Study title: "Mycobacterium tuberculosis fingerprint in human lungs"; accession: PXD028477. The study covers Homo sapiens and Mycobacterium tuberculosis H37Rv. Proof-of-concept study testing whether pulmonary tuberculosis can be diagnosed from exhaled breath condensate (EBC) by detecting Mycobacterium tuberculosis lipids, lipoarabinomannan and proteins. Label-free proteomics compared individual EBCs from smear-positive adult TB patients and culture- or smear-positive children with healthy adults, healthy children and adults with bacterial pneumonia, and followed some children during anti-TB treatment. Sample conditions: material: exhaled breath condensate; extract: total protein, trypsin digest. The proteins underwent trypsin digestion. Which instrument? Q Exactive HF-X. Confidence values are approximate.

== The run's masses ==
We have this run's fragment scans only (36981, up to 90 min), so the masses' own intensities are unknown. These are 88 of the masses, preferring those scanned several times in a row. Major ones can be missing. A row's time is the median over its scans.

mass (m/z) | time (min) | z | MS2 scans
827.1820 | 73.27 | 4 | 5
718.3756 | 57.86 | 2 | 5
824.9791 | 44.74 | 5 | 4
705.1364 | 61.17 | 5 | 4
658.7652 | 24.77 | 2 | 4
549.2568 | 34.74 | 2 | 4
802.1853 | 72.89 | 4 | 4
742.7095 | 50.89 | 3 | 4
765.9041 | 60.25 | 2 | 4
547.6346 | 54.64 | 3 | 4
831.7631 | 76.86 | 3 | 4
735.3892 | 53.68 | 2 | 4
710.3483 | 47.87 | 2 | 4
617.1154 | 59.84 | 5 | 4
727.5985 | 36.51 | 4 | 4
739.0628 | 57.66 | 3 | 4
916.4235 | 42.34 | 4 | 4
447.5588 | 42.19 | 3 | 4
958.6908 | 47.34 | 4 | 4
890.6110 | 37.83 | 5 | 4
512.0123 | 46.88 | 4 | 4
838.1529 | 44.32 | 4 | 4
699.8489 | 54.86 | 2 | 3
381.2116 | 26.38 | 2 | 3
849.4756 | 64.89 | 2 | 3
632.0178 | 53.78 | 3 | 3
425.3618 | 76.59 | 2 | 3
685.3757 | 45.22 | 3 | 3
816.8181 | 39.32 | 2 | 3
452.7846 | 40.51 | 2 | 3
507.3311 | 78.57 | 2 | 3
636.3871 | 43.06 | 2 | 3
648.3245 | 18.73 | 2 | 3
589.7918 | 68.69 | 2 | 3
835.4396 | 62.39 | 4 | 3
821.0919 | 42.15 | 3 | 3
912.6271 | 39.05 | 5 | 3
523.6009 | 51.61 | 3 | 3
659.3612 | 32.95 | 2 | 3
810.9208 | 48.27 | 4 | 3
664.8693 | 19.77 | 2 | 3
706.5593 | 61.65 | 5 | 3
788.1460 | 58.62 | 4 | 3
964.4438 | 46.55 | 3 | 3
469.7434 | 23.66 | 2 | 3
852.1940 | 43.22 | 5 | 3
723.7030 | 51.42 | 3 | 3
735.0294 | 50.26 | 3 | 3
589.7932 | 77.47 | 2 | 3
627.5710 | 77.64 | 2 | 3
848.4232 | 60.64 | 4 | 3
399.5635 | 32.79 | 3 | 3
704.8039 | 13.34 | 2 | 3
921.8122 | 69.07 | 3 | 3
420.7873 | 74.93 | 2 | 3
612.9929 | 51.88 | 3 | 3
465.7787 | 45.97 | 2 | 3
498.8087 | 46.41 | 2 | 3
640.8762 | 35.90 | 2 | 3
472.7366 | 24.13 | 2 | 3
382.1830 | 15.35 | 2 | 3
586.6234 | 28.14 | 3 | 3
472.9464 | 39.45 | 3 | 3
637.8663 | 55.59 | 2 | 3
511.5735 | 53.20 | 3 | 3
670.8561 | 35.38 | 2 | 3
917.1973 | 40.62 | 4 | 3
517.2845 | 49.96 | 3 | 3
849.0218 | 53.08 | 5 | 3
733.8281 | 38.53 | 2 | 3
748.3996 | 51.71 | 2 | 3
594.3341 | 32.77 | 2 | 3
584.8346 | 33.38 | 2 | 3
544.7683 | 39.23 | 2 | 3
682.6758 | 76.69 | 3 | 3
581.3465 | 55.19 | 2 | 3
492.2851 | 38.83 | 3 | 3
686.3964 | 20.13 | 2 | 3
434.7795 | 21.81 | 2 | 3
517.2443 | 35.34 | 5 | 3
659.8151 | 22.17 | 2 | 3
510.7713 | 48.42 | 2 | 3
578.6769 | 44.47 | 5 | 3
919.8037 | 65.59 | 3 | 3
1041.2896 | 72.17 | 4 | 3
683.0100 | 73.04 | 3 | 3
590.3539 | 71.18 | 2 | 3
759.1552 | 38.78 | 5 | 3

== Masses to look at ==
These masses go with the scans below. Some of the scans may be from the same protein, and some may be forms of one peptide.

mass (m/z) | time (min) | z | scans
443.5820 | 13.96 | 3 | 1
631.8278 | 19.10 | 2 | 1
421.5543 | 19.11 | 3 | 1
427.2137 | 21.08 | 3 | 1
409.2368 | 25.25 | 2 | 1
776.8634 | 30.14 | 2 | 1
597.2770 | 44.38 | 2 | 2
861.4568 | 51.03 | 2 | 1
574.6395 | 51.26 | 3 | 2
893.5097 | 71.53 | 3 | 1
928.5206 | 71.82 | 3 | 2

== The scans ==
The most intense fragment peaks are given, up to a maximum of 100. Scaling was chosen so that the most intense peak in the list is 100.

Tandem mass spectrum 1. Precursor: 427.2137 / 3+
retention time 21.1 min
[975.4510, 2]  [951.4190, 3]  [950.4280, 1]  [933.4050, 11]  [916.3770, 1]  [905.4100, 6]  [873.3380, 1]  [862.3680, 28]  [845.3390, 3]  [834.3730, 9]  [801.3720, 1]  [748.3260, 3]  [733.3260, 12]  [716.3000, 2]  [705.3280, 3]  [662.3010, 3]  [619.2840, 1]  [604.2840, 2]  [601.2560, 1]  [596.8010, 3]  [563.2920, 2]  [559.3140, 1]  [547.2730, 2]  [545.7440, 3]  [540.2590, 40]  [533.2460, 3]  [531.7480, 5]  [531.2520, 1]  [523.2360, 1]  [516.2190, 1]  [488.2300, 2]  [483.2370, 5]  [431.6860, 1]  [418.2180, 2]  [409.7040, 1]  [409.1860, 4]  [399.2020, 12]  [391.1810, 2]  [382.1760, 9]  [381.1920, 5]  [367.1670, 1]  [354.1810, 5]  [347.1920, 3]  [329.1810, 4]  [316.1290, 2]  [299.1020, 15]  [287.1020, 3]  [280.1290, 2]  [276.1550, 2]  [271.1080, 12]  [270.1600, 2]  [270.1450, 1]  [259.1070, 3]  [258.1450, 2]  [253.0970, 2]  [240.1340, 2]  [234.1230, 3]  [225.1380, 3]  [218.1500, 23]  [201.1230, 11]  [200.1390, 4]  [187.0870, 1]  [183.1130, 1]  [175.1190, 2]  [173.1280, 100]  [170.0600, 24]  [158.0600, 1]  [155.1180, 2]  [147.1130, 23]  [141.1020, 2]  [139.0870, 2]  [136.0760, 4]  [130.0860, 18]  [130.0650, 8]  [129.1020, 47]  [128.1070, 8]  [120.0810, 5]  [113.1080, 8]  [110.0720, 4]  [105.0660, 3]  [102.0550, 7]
Candidate: SINFRDAEEAK, firm, 99%
Identified fragments: 102.0550 -> imm. E, 120.0810 -> imm. F, 129.1020 -> y1-H2O, 130.0860 -> y1-NH3, 147.1130 -> y1, 173.1280 -> a2, 183.1130 -> b2-H2O, 200.1390 -> y2-H2O, 201.1230 -> b2, 218.1500 -> y2, 329.1810 -> y3-H2O, 347.1920 -> y3, 409.7040 -> y7²⁺, 418.2180 -> NFR internal, 483.2370 -> y8²⁺, 523.2360 -> b9-NH3²⁺, 531.2520 -> y9-H2O²⁺, 531.7480 -> b9²⁺, 533.2460 -> NFRD internal, 540.2590 -> y9²⁺, 547.2730 -> y5, 596.8010 -> y10²⁺, 662.3010 -> y6, 801.3720 -> y7-NH3

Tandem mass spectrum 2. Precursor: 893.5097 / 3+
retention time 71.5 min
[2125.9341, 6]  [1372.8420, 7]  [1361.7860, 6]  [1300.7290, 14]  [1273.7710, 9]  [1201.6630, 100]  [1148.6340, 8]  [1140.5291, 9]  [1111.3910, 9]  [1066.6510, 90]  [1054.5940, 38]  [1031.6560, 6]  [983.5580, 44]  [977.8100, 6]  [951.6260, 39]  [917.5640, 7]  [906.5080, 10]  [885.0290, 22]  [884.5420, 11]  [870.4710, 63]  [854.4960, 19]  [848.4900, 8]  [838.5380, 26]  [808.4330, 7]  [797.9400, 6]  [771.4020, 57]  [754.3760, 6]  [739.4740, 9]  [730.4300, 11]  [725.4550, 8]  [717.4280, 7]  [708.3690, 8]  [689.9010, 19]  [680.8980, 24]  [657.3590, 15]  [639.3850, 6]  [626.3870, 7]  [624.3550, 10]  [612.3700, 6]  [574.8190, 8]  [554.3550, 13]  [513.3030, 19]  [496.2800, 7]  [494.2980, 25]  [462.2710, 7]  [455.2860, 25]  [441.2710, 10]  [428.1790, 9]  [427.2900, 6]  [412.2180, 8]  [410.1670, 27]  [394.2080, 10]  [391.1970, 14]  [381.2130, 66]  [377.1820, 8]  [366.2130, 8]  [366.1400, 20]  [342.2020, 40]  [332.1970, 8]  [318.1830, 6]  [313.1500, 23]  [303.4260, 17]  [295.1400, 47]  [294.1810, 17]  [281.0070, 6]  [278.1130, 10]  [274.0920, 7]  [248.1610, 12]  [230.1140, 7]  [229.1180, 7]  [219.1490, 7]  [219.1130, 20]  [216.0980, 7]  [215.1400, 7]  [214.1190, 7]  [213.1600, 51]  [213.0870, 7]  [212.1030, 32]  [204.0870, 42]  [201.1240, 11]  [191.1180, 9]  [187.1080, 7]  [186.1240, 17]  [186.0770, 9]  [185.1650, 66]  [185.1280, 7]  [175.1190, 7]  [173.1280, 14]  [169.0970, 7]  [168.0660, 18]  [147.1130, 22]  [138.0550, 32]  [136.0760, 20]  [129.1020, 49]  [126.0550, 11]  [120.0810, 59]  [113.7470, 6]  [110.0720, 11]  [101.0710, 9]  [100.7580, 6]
Candidate: IVELVK[Carbamidomethyl]VLDPNTVFALVNYISFK, good, 90%
Identified fragments: 120.0810 -> imm. F, 129.1020 -> y1-H2O, 136.0760 -> imm. Y, 147.1130 -> y1, 173.1280 -> TV-CO internal, 185.1280 -> AL internal, 185.1650 -> a2, 186.1240 -> VN-CO internal, 191.1180 -> FA-CO internal, 201.1240 -> TV internal, 212.1030 -> PN internal, 213.0870 -> DP internal, 213.1600 -> b2, 214.1190 -> VN internal, 216.0980 -> NT internal, 219.1130 -> FA internal, 229.1180 -> VE internal, 278.1130 -> NY internal, 294.1810 -> y2, 295.1400 -> PNT-H2O internal, 313.1500 -> PNT internal, 318.1830 -> VFA internal, 332.1970 -> FAL internal, 342.2020 -> b3, 377.1820 -> VNY internal, 381.2130 -> y3, 391.1970 -> NYI internal, 412.2180 -> PNTV internal, 427.2900 -> a4, 428.1790 -> DPNT internal, 441.2710 -> VELV internal, 455.2860 -> b4, 494.2980 -> y4, 513.3030 -> K[Carbamidomethyl]VLD internal, 554.3550 -> b5, 657.3590 -> y5, 680.8980 -> b12-H2O²⁺, 689.9010 -> b12²⁺, 730.4300 -> b13-H2O²⁺, 739.4740 -> b6, 754.3760 -> y6-NH3, 771.4020 -> y6, 797.9400 -> y14-H2O²⁺, 838.5380 -> b7, 848.4900 -> b15²⁺, 870.4710 -> y7, 951.6260 -> b8, 983.5580 -> y8, 1054.5940 -> y9, 1066.6510 -> b9, 1201.6630 -> y10, 1300.7290 -> y11

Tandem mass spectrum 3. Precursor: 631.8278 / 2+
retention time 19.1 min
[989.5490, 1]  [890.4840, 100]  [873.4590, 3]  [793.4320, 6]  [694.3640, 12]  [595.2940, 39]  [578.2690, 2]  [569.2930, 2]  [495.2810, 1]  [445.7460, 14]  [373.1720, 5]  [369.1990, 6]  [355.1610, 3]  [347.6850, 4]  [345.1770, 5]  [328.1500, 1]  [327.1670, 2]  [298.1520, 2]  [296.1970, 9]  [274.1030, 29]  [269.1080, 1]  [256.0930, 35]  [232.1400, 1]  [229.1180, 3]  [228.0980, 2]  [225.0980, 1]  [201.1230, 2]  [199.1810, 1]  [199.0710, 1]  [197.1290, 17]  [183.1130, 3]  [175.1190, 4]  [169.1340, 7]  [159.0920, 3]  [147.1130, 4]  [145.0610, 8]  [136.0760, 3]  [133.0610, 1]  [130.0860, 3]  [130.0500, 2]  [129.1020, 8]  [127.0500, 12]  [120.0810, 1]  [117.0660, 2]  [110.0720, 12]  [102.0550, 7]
Candidate: GSEVPVVPEHGR, firm, 99%
Identified fragments: 102.0550 -> imm. E, 110.0720 -> imm. H, 117.0660 -> a2, 127.0500 -> b2-H2O, 145.0610 -> b2, 169.1340 -> VP-CO internal, 175.1190 -> y1, 197.1290 -> VP internal, 201.1230 -> EV-CO internal, 229.1180 -> EV internal, 232.1400 -> y2, 256.0930 -> b3-H2O, 274.1030 -> b3, 296.1970 -> VPV internal, 345.1770 -> a4, 347.6850 -> y6²⁺, 355.1610 -> b4-H2O, 369.1990 -> y3, 373.1720 -> b4, 445.7460 -> y8²⁺, 495.2810 -> y9²⁺, 569.2930 -> b6, 578.2690 -> y5-NH3, 595.2940 -> y5, 694.3640 -> y6, 793.4320 -> y7, 873.4590 -> y8-NH3, 890.4840 -> y8, 989.5490 -> y9

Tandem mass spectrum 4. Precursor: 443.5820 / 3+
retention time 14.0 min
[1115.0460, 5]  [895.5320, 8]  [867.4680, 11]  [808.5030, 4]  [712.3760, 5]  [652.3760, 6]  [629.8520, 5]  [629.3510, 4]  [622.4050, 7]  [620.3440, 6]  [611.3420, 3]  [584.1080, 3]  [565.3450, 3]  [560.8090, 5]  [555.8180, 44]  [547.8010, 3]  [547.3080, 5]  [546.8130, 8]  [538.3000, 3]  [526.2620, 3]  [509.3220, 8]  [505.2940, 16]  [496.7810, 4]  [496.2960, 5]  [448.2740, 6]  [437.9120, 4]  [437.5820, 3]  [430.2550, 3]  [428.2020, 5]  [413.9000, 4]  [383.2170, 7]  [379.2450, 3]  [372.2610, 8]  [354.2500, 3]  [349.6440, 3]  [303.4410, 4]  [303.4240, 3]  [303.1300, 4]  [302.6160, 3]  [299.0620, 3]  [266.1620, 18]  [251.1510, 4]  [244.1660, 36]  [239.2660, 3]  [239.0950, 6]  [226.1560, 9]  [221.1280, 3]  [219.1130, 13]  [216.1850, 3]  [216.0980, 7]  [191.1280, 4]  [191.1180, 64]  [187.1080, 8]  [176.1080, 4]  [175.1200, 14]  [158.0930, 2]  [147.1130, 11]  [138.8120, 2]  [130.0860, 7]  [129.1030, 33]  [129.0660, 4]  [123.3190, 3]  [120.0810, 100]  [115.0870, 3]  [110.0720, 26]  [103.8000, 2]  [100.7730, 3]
Candidate: AFTNSK[Carboxymethyl]IHKPK, fair, 75%
Identified fragments: 110.0720 -> imm. H, 120.0810 -> imm. F, 129.1030 -> y1-H2O, 130.0860 -> y1-NH3, 147.1130 -> y1, 191.1180 -> a2, 216.0980 -> TN internal, 219.1130 -> b2, 226.1560 -> y2-H2O, 244.1660 -> y2, 251.1510 -> IH internal, 266.1620 -> HK internal, 303.1300 -> TNS internal, 354.2500 -> y3-H2O, 372.2610 -> y3, 379.2450 -> IHK internal, 437.5820 -> p-H2O³⁺, 437.9120 -> p-NH3³⁺, 448.2740 -> y7²⁺, 496.7810 -> y8-NH3²⁺, 505.2940 -> y8²⁺, 509.3220 -> y4, 546.8130 -> y9-H2O²⁺, 547.3080 -> y9-NH3²⁺, 555.8180 -> y9²⁺, 565.3450 -> K[Carboxymethyl]IHK internal, 620.3440 -> y10-H2O²⁺, 622.4050 -> y5, 629.3510 -> y10²⁺, 629.8520 -> y10²⁺ isotope, 808.5030 -> y6, 895.5320 -> y7

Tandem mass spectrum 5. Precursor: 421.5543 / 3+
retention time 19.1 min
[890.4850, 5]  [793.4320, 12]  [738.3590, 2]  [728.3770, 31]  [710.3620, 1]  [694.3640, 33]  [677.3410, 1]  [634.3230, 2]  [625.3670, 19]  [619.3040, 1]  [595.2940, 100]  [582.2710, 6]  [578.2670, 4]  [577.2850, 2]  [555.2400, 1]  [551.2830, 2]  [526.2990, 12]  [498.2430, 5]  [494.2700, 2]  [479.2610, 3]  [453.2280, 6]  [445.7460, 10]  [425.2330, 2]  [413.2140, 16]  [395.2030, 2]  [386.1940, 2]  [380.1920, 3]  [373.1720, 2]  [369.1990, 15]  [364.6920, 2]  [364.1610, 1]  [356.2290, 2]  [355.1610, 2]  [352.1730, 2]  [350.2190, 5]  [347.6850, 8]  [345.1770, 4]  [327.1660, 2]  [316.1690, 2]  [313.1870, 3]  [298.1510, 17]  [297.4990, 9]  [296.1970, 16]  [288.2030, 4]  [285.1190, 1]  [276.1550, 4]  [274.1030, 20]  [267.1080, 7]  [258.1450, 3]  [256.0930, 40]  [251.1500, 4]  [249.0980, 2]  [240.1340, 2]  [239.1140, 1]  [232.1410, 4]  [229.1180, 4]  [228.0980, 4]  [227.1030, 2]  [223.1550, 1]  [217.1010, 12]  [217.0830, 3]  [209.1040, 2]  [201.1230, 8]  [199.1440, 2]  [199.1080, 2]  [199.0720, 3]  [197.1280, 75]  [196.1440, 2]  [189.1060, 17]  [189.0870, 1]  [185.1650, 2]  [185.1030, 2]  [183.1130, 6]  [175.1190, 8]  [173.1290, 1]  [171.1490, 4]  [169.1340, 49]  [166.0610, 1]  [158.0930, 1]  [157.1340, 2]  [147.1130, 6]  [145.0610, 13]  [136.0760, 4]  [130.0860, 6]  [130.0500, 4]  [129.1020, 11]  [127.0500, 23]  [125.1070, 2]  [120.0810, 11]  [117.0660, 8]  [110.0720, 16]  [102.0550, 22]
The same neutral mass as scan 3, in a different charge state and at about the same time. Recurring here: that scan's y2, y3, y5, y6, y6²⁺, y7, y8 and y8²⁺.
Candidate: GSEVPVVPEHGR, firm, 99%
Identified fragments: 102.0550 -> imm. E, 110.0720 -> imm. H, 117.0660 -> a2, 127.0500 -> b2-H2O, 145.0610 -> b2, 158.0930 -> y1-NH3, 169.1340 -> VP-CO internal, 171.1490 -> VV-CO internal, 175.1190 -> y1, 185.1030 -> y3²⁺, 189.0870 -> SE-CO internal, 197.1280 -> VP internal, 199.0720 -> SE-H2O internal, 199.1080 -> PE-CO internal, 199.1440 -> VV internal, 201.1230 -> EV-CO internal, 217.0830 -> SE internal, 227.1030 -> PE internal, 229.1180 -> EV internal, 232.1410 -> y2, 239.1140 -> EH-CO internal, 249.0980 -> EH-H2O internal, 256.0930 -> b3-H2O, 267.1080 -> EH internal, 274.1030 -> b3, 296.1970 -> VPV internal, 298.1510 -> y5²⁺, 345.1770 -> a4, 347.6850 -> y6²⁺, 352.1730 -> y3-NH3, 355.1610 -> b4-H2O, 364.1610 -> PEH internal, 369.1990 -> y3, 373.1720 -> b4, 445.7460 -> y8²⁺, 498.2430 -> y4, 551.2830 -> b6-H2O, 577.2850 -> y5-H2O, 578.2670 -> y5-NH3, 595.2940 -> y5, 677.3410 -> y6-NH3, 694.3640 -> y6, 793.4320 -> y7, 890.4850 -> y8

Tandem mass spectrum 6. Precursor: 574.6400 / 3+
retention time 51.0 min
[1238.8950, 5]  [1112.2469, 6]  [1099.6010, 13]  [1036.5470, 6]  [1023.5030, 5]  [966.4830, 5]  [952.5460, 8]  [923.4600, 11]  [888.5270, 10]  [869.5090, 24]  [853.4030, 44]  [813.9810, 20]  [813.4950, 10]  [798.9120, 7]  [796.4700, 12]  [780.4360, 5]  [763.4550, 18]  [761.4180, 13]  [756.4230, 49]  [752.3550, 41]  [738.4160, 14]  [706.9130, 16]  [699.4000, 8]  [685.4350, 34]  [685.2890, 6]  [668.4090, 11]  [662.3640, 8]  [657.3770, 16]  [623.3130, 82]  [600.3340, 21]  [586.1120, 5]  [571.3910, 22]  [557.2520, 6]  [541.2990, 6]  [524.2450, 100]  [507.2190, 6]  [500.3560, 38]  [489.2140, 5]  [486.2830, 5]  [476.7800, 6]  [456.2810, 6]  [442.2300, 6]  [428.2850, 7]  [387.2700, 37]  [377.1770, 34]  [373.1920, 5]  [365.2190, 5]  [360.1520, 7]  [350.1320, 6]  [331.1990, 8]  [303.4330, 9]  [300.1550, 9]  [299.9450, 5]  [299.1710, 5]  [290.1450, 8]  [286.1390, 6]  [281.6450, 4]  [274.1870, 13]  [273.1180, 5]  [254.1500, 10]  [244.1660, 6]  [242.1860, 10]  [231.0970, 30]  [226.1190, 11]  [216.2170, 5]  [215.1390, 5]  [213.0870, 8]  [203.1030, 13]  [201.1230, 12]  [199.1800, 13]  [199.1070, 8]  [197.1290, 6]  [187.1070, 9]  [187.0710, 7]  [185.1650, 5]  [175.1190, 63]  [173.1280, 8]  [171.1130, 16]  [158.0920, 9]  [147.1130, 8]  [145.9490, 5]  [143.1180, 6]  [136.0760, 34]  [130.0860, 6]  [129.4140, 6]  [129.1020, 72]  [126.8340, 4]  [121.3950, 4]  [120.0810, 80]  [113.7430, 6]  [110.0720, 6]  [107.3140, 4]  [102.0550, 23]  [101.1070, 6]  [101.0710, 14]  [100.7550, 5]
Candidate: KSVLGDVGITEVFSDR, firm, 99%
Identified fragments: 101.1070 -> a1, 102.0550 -> imm. E, 120.0810 -> imm. F, 143.1180 -> LG-CO internal, 158.0920 -> y1-NH3, 171.1130 -> LG internal, 175.1190 -> y1, 187.1070 -> SV internal, 197.1290 -> IT-H2O internal, 199.1070 -> b2-NH3, 203.1030 -> TE-CO internal, 213.0870 -> TE-H2O internal, 215.1390 -> IT internal, 231.0970 -> TE internal, 273.1180 -> y2-NH3, 286.1390 -> LGD internal, 290.1450 -> y2, 350.1320 -> FSD internal, 360.1520 -> y3-NH3, 377.1770 -> y3, 428.2850 -> b4, 476.7800 -> b10-H2O²⁺, 507.2190 -> y4-NH3, 524.2450 -> y4, 541.2990 -> b11-H2O²⁺, 600.3340 -> b6, 623.3130 -> y5, 699.4000 -> b7, 738.4160 -> b8-H2O, 752.3550 -> y6, 756.4230 -> b8, 853.4030 -> y7, 869.5090 -> b9, 952.5460 -> b10-H2O, 966.4830 -> y8, 1023.5030 -> y9, 1099.6010 -> b11

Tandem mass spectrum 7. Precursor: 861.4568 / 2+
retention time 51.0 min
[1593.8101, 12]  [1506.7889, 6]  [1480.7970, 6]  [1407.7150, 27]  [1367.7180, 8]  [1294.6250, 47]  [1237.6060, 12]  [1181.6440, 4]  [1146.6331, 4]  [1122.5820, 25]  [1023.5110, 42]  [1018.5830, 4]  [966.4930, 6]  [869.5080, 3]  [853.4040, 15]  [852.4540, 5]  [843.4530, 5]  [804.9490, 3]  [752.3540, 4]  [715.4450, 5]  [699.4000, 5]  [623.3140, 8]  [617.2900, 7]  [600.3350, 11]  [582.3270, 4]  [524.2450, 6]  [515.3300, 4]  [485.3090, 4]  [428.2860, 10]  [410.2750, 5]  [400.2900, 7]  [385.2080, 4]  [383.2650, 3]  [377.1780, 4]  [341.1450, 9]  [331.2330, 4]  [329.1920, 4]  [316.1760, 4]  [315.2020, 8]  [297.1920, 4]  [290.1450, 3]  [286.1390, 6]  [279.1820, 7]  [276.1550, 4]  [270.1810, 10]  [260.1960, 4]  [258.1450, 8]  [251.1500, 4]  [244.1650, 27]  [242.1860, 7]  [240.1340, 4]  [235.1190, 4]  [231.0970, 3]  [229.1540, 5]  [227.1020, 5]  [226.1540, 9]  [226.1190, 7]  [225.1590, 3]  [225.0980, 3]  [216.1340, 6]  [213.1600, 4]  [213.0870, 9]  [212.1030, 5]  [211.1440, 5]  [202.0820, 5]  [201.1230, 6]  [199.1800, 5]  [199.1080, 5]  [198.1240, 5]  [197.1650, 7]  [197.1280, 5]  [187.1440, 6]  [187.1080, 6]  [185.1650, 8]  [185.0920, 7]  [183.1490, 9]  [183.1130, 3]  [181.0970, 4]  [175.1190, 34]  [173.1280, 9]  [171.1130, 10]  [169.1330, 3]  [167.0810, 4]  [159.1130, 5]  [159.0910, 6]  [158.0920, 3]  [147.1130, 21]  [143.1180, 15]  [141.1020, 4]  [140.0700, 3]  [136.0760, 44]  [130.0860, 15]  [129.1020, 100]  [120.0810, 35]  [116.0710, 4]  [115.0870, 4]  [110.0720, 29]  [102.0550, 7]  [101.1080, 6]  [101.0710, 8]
Same neutral mass as scan 6, in a different charge state and at about the same time. The peaks in common include scan 6's y2, y3, y4, y5, y6, y7, y8 and y9.
Candidate: KSVLGDVGITEVFSDR, firm, 99%
Identified fragments: 101.1080 -> a1, 102.0550 -> imm. E, 120.0810 -> imm. F, 158.0920 -> y1-NH3, 175.1190 -> y1, 198.1240 -> b2-H2O, 199.1080 -> b2-NH3, 216.1340 -> b2, 270.1810 -> VLG internal, 286.1390 -> LGD internal, 290.1450 -> y2, 297.1920 -> b3-H2O, 315.2020 -> b3, 377.1780 -> y3, 385.2080 -> VLGD internal, 400.2900 -> a4, 410.2750 -> b4-H2O, 428.2860 -> b4, 485.3090 -> b5, 524.2450 -> y4, 582.3270 -> b6-H2O, 600.3350 -> b6, 623.3140 -> y5, 699.4000 -> b7, 752.3540 -> y6, 852.4540 -> p-H2O²⁺, 853.4040 -> y7, 869.5080 -> b9, 966.4930 -> y8, 1023.5110 -> y9, 1122.5820 -> y10, 1181.6440 -> b12-NH3, 1237.6060 -> y11, 1294.6250 -> y12, 1407.7150 -> y13, 1506.7889 -> y14, 1593.8101 -> y15

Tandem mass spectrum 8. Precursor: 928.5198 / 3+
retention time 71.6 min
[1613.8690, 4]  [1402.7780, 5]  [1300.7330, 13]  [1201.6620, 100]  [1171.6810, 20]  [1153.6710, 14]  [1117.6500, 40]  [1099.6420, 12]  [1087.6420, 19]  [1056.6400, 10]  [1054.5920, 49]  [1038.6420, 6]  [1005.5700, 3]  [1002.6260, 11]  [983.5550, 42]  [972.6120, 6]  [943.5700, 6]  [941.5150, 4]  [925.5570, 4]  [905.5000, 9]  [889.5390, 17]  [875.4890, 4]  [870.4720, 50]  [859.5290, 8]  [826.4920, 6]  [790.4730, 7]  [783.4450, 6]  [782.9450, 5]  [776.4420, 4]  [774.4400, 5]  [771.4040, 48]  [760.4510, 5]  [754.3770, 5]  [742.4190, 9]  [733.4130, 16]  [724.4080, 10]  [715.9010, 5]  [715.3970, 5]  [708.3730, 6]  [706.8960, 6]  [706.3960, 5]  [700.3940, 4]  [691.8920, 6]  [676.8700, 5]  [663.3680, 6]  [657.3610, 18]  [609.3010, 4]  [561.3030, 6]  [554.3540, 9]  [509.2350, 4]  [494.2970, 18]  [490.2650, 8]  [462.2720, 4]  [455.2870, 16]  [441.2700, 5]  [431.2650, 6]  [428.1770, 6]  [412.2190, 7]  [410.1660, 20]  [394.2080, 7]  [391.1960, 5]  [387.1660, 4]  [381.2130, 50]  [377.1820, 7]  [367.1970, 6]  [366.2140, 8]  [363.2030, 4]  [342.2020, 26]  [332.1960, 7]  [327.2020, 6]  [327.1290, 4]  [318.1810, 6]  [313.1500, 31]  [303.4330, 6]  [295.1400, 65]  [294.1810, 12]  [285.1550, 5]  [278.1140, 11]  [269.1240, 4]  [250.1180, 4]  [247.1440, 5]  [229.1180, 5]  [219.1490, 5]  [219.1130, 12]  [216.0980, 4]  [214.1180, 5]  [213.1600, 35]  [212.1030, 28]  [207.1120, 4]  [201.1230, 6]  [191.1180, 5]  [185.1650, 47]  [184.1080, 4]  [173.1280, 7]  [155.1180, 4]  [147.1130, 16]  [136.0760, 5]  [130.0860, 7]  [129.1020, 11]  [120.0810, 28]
Relative to scan 2, this peptide measures about 105.03 Da heavier. Recurring here: that scan's y4, y5, y6, y7, y8, y9, y10 and y11. Moved by the same mass, divided by the ion's charge: scan 2's b7 to 943.5700, b9 to 1171.6810, b12²⁺ to 742.4190.
Candidate: IVELVK[Hex]VLDPNTVFALVNYISFK, good, 90%
Identified fragments: 120.0810 -> imm. F, 129.1020 -> y1-H2O, 130.0860 -> y1-NH3, 136.0760 -> imm. Y, 147.1130 -> y1, 173.1280 -> TV-CO internal, 184.1080 -> PN-CO internal, 185.1650 -> a2, 191.1180 -> FA-CO internal, 201.1230 -> TV internal, 212.1030 -> PN internal, 213.1600 -> b2, 214.1180 -> VN internal, 216.0980 -> NT internal, 219.1130 -> FA internal, 219.1490 -> VF-CO internal, 229.1180 -> VE internal, 247.1440 -> VF internal, 250.1180 -> NY-CO internal, 278.1140 -> NY internal, 294.1810 -> y2, 295.1400 -> PNT-H2O internal, 313.1500 -> PNT internal, 318.1810 -> VFA internal, 327.1290 -> DPN internal, 327.2020 -> LVN internal, 332.1960 -> FAL internal, 342.2020 -> b3, 363.2030 -> y3-H2O, 377.1820 -> VNY internal, 381.2130 -> y3, 391.1960 -> NYI internal, 412.2190 -> PNTV internal, 428.1770 -> DPNT internal, 431.2650 -> VFAL internal, 441.2700 -> VELV internal, 455.2870 -> b4, 490.2650 -> LVNY internal, 494.2970 -> y4, 554.3540 -> b5, 657.3610 -> y5, 691.8920 -> b11²⁺, 733.4130 -> b12-H2O²⁺, 742.4190 -> b12²⁺, 754.3770 -> y6-NH3, 771.4040 -> y6, 782.9450 -> b13-H2O²⁺, 783.4450 -> b13-H2O²⁺ isotope, 826.4920 -> b6-H2O, 870.4720 -> y7, 925.5570 -> b7-H2O, 943.5700 -> b7, 983.5550 -> y8, 1038.6420 -> b8-H2O, 1054.5920 -> y9, 1153.6710 -> b9-H2O, 1171.6810 -> b9, 1201.6620 -> y10, 1300.7330 -> y11

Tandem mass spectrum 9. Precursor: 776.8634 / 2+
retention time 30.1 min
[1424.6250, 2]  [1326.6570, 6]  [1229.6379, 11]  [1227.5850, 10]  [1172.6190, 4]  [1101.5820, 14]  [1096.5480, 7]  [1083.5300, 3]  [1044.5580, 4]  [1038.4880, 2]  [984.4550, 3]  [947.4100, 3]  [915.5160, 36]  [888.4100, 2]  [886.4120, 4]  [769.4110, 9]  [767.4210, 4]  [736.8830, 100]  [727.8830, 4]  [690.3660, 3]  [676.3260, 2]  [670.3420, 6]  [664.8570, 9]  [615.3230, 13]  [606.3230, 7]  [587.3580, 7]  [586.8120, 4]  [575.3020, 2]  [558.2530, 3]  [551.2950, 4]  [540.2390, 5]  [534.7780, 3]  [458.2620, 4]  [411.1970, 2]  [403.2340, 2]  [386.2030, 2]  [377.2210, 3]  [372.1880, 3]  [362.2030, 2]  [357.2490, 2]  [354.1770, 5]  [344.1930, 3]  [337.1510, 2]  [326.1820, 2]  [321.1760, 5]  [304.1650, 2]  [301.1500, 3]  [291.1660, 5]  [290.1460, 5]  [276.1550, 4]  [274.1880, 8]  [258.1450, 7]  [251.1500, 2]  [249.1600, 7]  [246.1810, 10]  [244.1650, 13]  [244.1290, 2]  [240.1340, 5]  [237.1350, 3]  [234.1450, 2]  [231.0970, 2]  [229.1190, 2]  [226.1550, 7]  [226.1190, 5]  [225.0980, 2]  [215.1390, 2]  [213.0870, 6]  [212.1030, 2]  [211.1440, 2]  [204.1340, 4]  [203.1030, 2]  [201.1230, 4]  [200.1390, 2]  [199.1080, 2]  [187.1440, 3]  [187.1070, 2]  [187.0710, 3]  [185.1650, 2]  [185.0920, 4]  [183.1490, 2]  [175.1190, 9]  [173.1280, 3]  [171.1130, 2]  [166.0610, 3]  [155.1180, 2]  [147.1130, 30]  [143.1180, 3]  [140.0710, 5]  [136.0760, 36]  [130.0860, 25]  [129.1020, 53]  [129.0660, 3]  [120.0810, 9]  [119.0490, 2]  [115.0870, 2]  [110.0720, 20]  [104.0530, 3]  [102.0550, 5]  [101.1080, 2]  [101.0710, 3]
Candidate: KAADETW[Oxidation]EPFASGK, tentative, 40%
Identified fragments: 101.1080 -> a1, 102.0550 -> imm. E, 120.0810 -> imm. F, 129.1020 -> y1-H2O, 130.0860 -> y1-NH3, 147.1130 -> y1, 187.1070 -> y2-NH3, 200.1390 -> b2, 204.1340 -> y2, 291.1660 -> y3, 344.1930 -> y4-H2O, 362.2030 -> y4, 386.2030 -> b4, 606.3230 -> y6, 947.4100 -> b8, 1038.4880 -> y9, 1424.6250 -> y13

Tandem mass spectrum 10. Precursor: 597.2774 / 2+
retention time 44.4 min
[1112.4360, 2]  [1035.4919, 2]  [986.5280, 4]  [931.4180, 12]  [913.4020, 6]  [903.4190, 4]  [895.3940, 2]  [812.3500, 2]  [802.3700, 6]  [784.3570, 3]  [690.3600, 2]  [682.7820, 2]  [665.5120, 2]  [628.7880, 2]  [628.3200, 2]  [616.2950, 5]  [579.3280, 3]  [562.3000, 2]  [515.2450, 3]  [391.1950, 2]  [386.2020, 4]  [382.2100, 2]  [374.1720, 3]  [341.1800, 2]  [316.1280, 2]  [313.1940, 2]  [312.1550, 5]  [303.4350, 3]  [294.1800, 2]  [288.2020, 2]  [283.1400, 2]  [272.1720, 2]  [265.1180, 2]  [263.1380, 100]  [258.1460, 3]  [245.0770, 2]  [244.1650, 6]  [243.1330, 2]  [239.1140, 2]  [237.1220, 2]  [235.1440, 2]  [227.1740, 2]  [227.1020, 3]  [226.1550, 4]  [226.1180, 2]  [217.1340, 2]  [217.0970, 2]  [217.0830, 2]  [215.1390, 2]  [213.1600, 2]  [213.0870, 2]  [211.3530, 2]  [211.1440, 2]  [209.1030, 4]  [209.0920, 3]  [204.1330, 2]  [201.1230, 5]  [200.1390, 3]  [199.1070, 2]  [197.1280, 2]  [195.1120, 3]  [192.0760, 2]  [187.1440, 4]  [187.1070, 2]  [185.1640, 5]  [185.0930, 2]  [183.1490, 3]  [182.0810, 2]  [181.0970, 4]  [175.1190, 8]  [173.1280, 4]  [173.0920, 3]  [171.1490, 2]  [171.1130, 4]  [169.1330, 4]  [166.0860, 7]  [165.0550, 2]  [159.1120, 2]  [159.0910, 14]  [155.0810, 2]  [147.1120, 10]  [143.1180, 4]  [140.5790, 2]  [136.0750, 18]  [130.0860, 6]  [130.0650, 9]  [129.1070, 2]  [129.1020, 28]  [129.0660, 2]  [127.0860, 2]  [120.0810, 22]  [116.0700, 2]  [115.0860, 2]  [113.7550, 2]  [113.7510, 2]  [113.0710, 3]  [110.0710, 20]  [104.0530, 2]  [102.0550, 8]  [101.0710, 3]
Candidate: KAADETWEPF, firm, 99%
Identified fragments: 102.0550 -> imm. E, 120.0810 -> imm. F, 159.0910 -> imm. W, 166.0860 -> y1, 200.1390 -> b2, 263.1380 -> y2, 374.1720 -> y3-H2O, 386.2020 -> b4, 515.2450 -> b5, 616.2950 -> b6, 784.3570 -> b7-H2O, 802.3700 -> b7, 903.4190 -> a8, 913.4020 -> b8-H2O, 931.4180 -> b8

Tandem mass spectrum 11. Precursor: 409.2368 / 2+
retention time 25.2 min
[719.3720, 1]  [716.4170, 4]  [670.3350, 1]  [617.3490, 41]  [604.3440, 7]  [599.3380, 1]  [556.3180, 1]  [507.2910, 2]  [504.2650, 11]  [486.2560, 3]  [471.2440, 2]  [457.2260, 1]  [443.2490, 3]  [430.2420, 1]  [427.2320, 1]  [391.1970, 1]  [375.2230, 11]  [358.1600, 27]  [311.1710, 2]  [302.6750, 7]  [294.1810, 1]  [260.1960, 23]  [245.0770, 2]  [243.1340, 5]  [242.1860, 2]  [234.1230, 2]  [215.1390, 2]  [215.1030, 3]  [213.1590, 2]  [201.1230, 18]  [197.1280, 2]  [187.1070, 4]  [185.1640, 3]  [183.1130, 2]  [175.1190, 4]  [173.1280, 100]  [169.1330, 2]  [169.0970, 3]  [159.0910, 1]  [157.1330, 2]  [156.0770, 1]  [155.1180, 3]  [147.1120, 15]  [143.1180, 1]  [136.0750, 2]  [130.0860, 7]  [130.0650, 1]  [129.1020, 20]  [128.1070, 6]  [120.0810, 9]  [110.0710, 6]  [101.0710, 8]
Candidate: TVIEDLK, firm, 99%
Identified fragments: 129.1020 -> y1-H2O, 130.0860 -> y1-NH3, 147.1120 -> y1, 173.1280 -> a2, 183.1130 -> b2-H2O, 185.1640 -> VI-CO internal, 201.1230 -> b2, 213.1590 -> VI internal, 215.1390 -> IE-CO internal, 242.1860 -> y2-H2O, 243.1340 -> IE internal, 245.0770 -> ED internal, 260.1960 -> y2, 358.1600 -> IED internal, 375.2230 -> y3, 443.2490 -> b4, 457.2260 -> VIED internal, 471.2440 -> IEDL internal, 486.2560 -> y4-H2O, 504.2650 -> y4, 599.3380 -> y5-H2O, 617.3490 -> y5, 716.4170 -> y6

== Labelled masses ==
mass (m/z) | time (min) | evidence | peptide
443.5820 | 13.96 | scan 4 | AFTNSK[Carboxymethyl]IHKPK (uncertain)
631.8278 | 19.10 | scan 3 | GSEVPVVPEHGR
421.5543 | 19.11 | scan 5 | GSEVPVVPEHGR
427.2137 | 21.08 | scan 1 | SINFRDAEEAK
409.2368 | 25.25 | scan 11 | TVIEDLK
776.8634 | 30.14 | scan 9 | KAADETW[Oxidation]EPFASGK (only a guess)
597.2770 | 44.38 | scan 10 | KAADETWEPF
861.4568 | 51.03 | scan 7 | KSVLGDVGITEVFSDR
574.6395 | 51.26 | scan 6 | KSVLGDVGITEVFSDR
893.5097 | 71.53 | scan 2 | IVELVK[Carbamidomethyl]VLDPNTVFALVNYISFK
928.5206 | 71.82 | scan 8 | IVELVK[Hex]VLDPNTVFALVNYISFK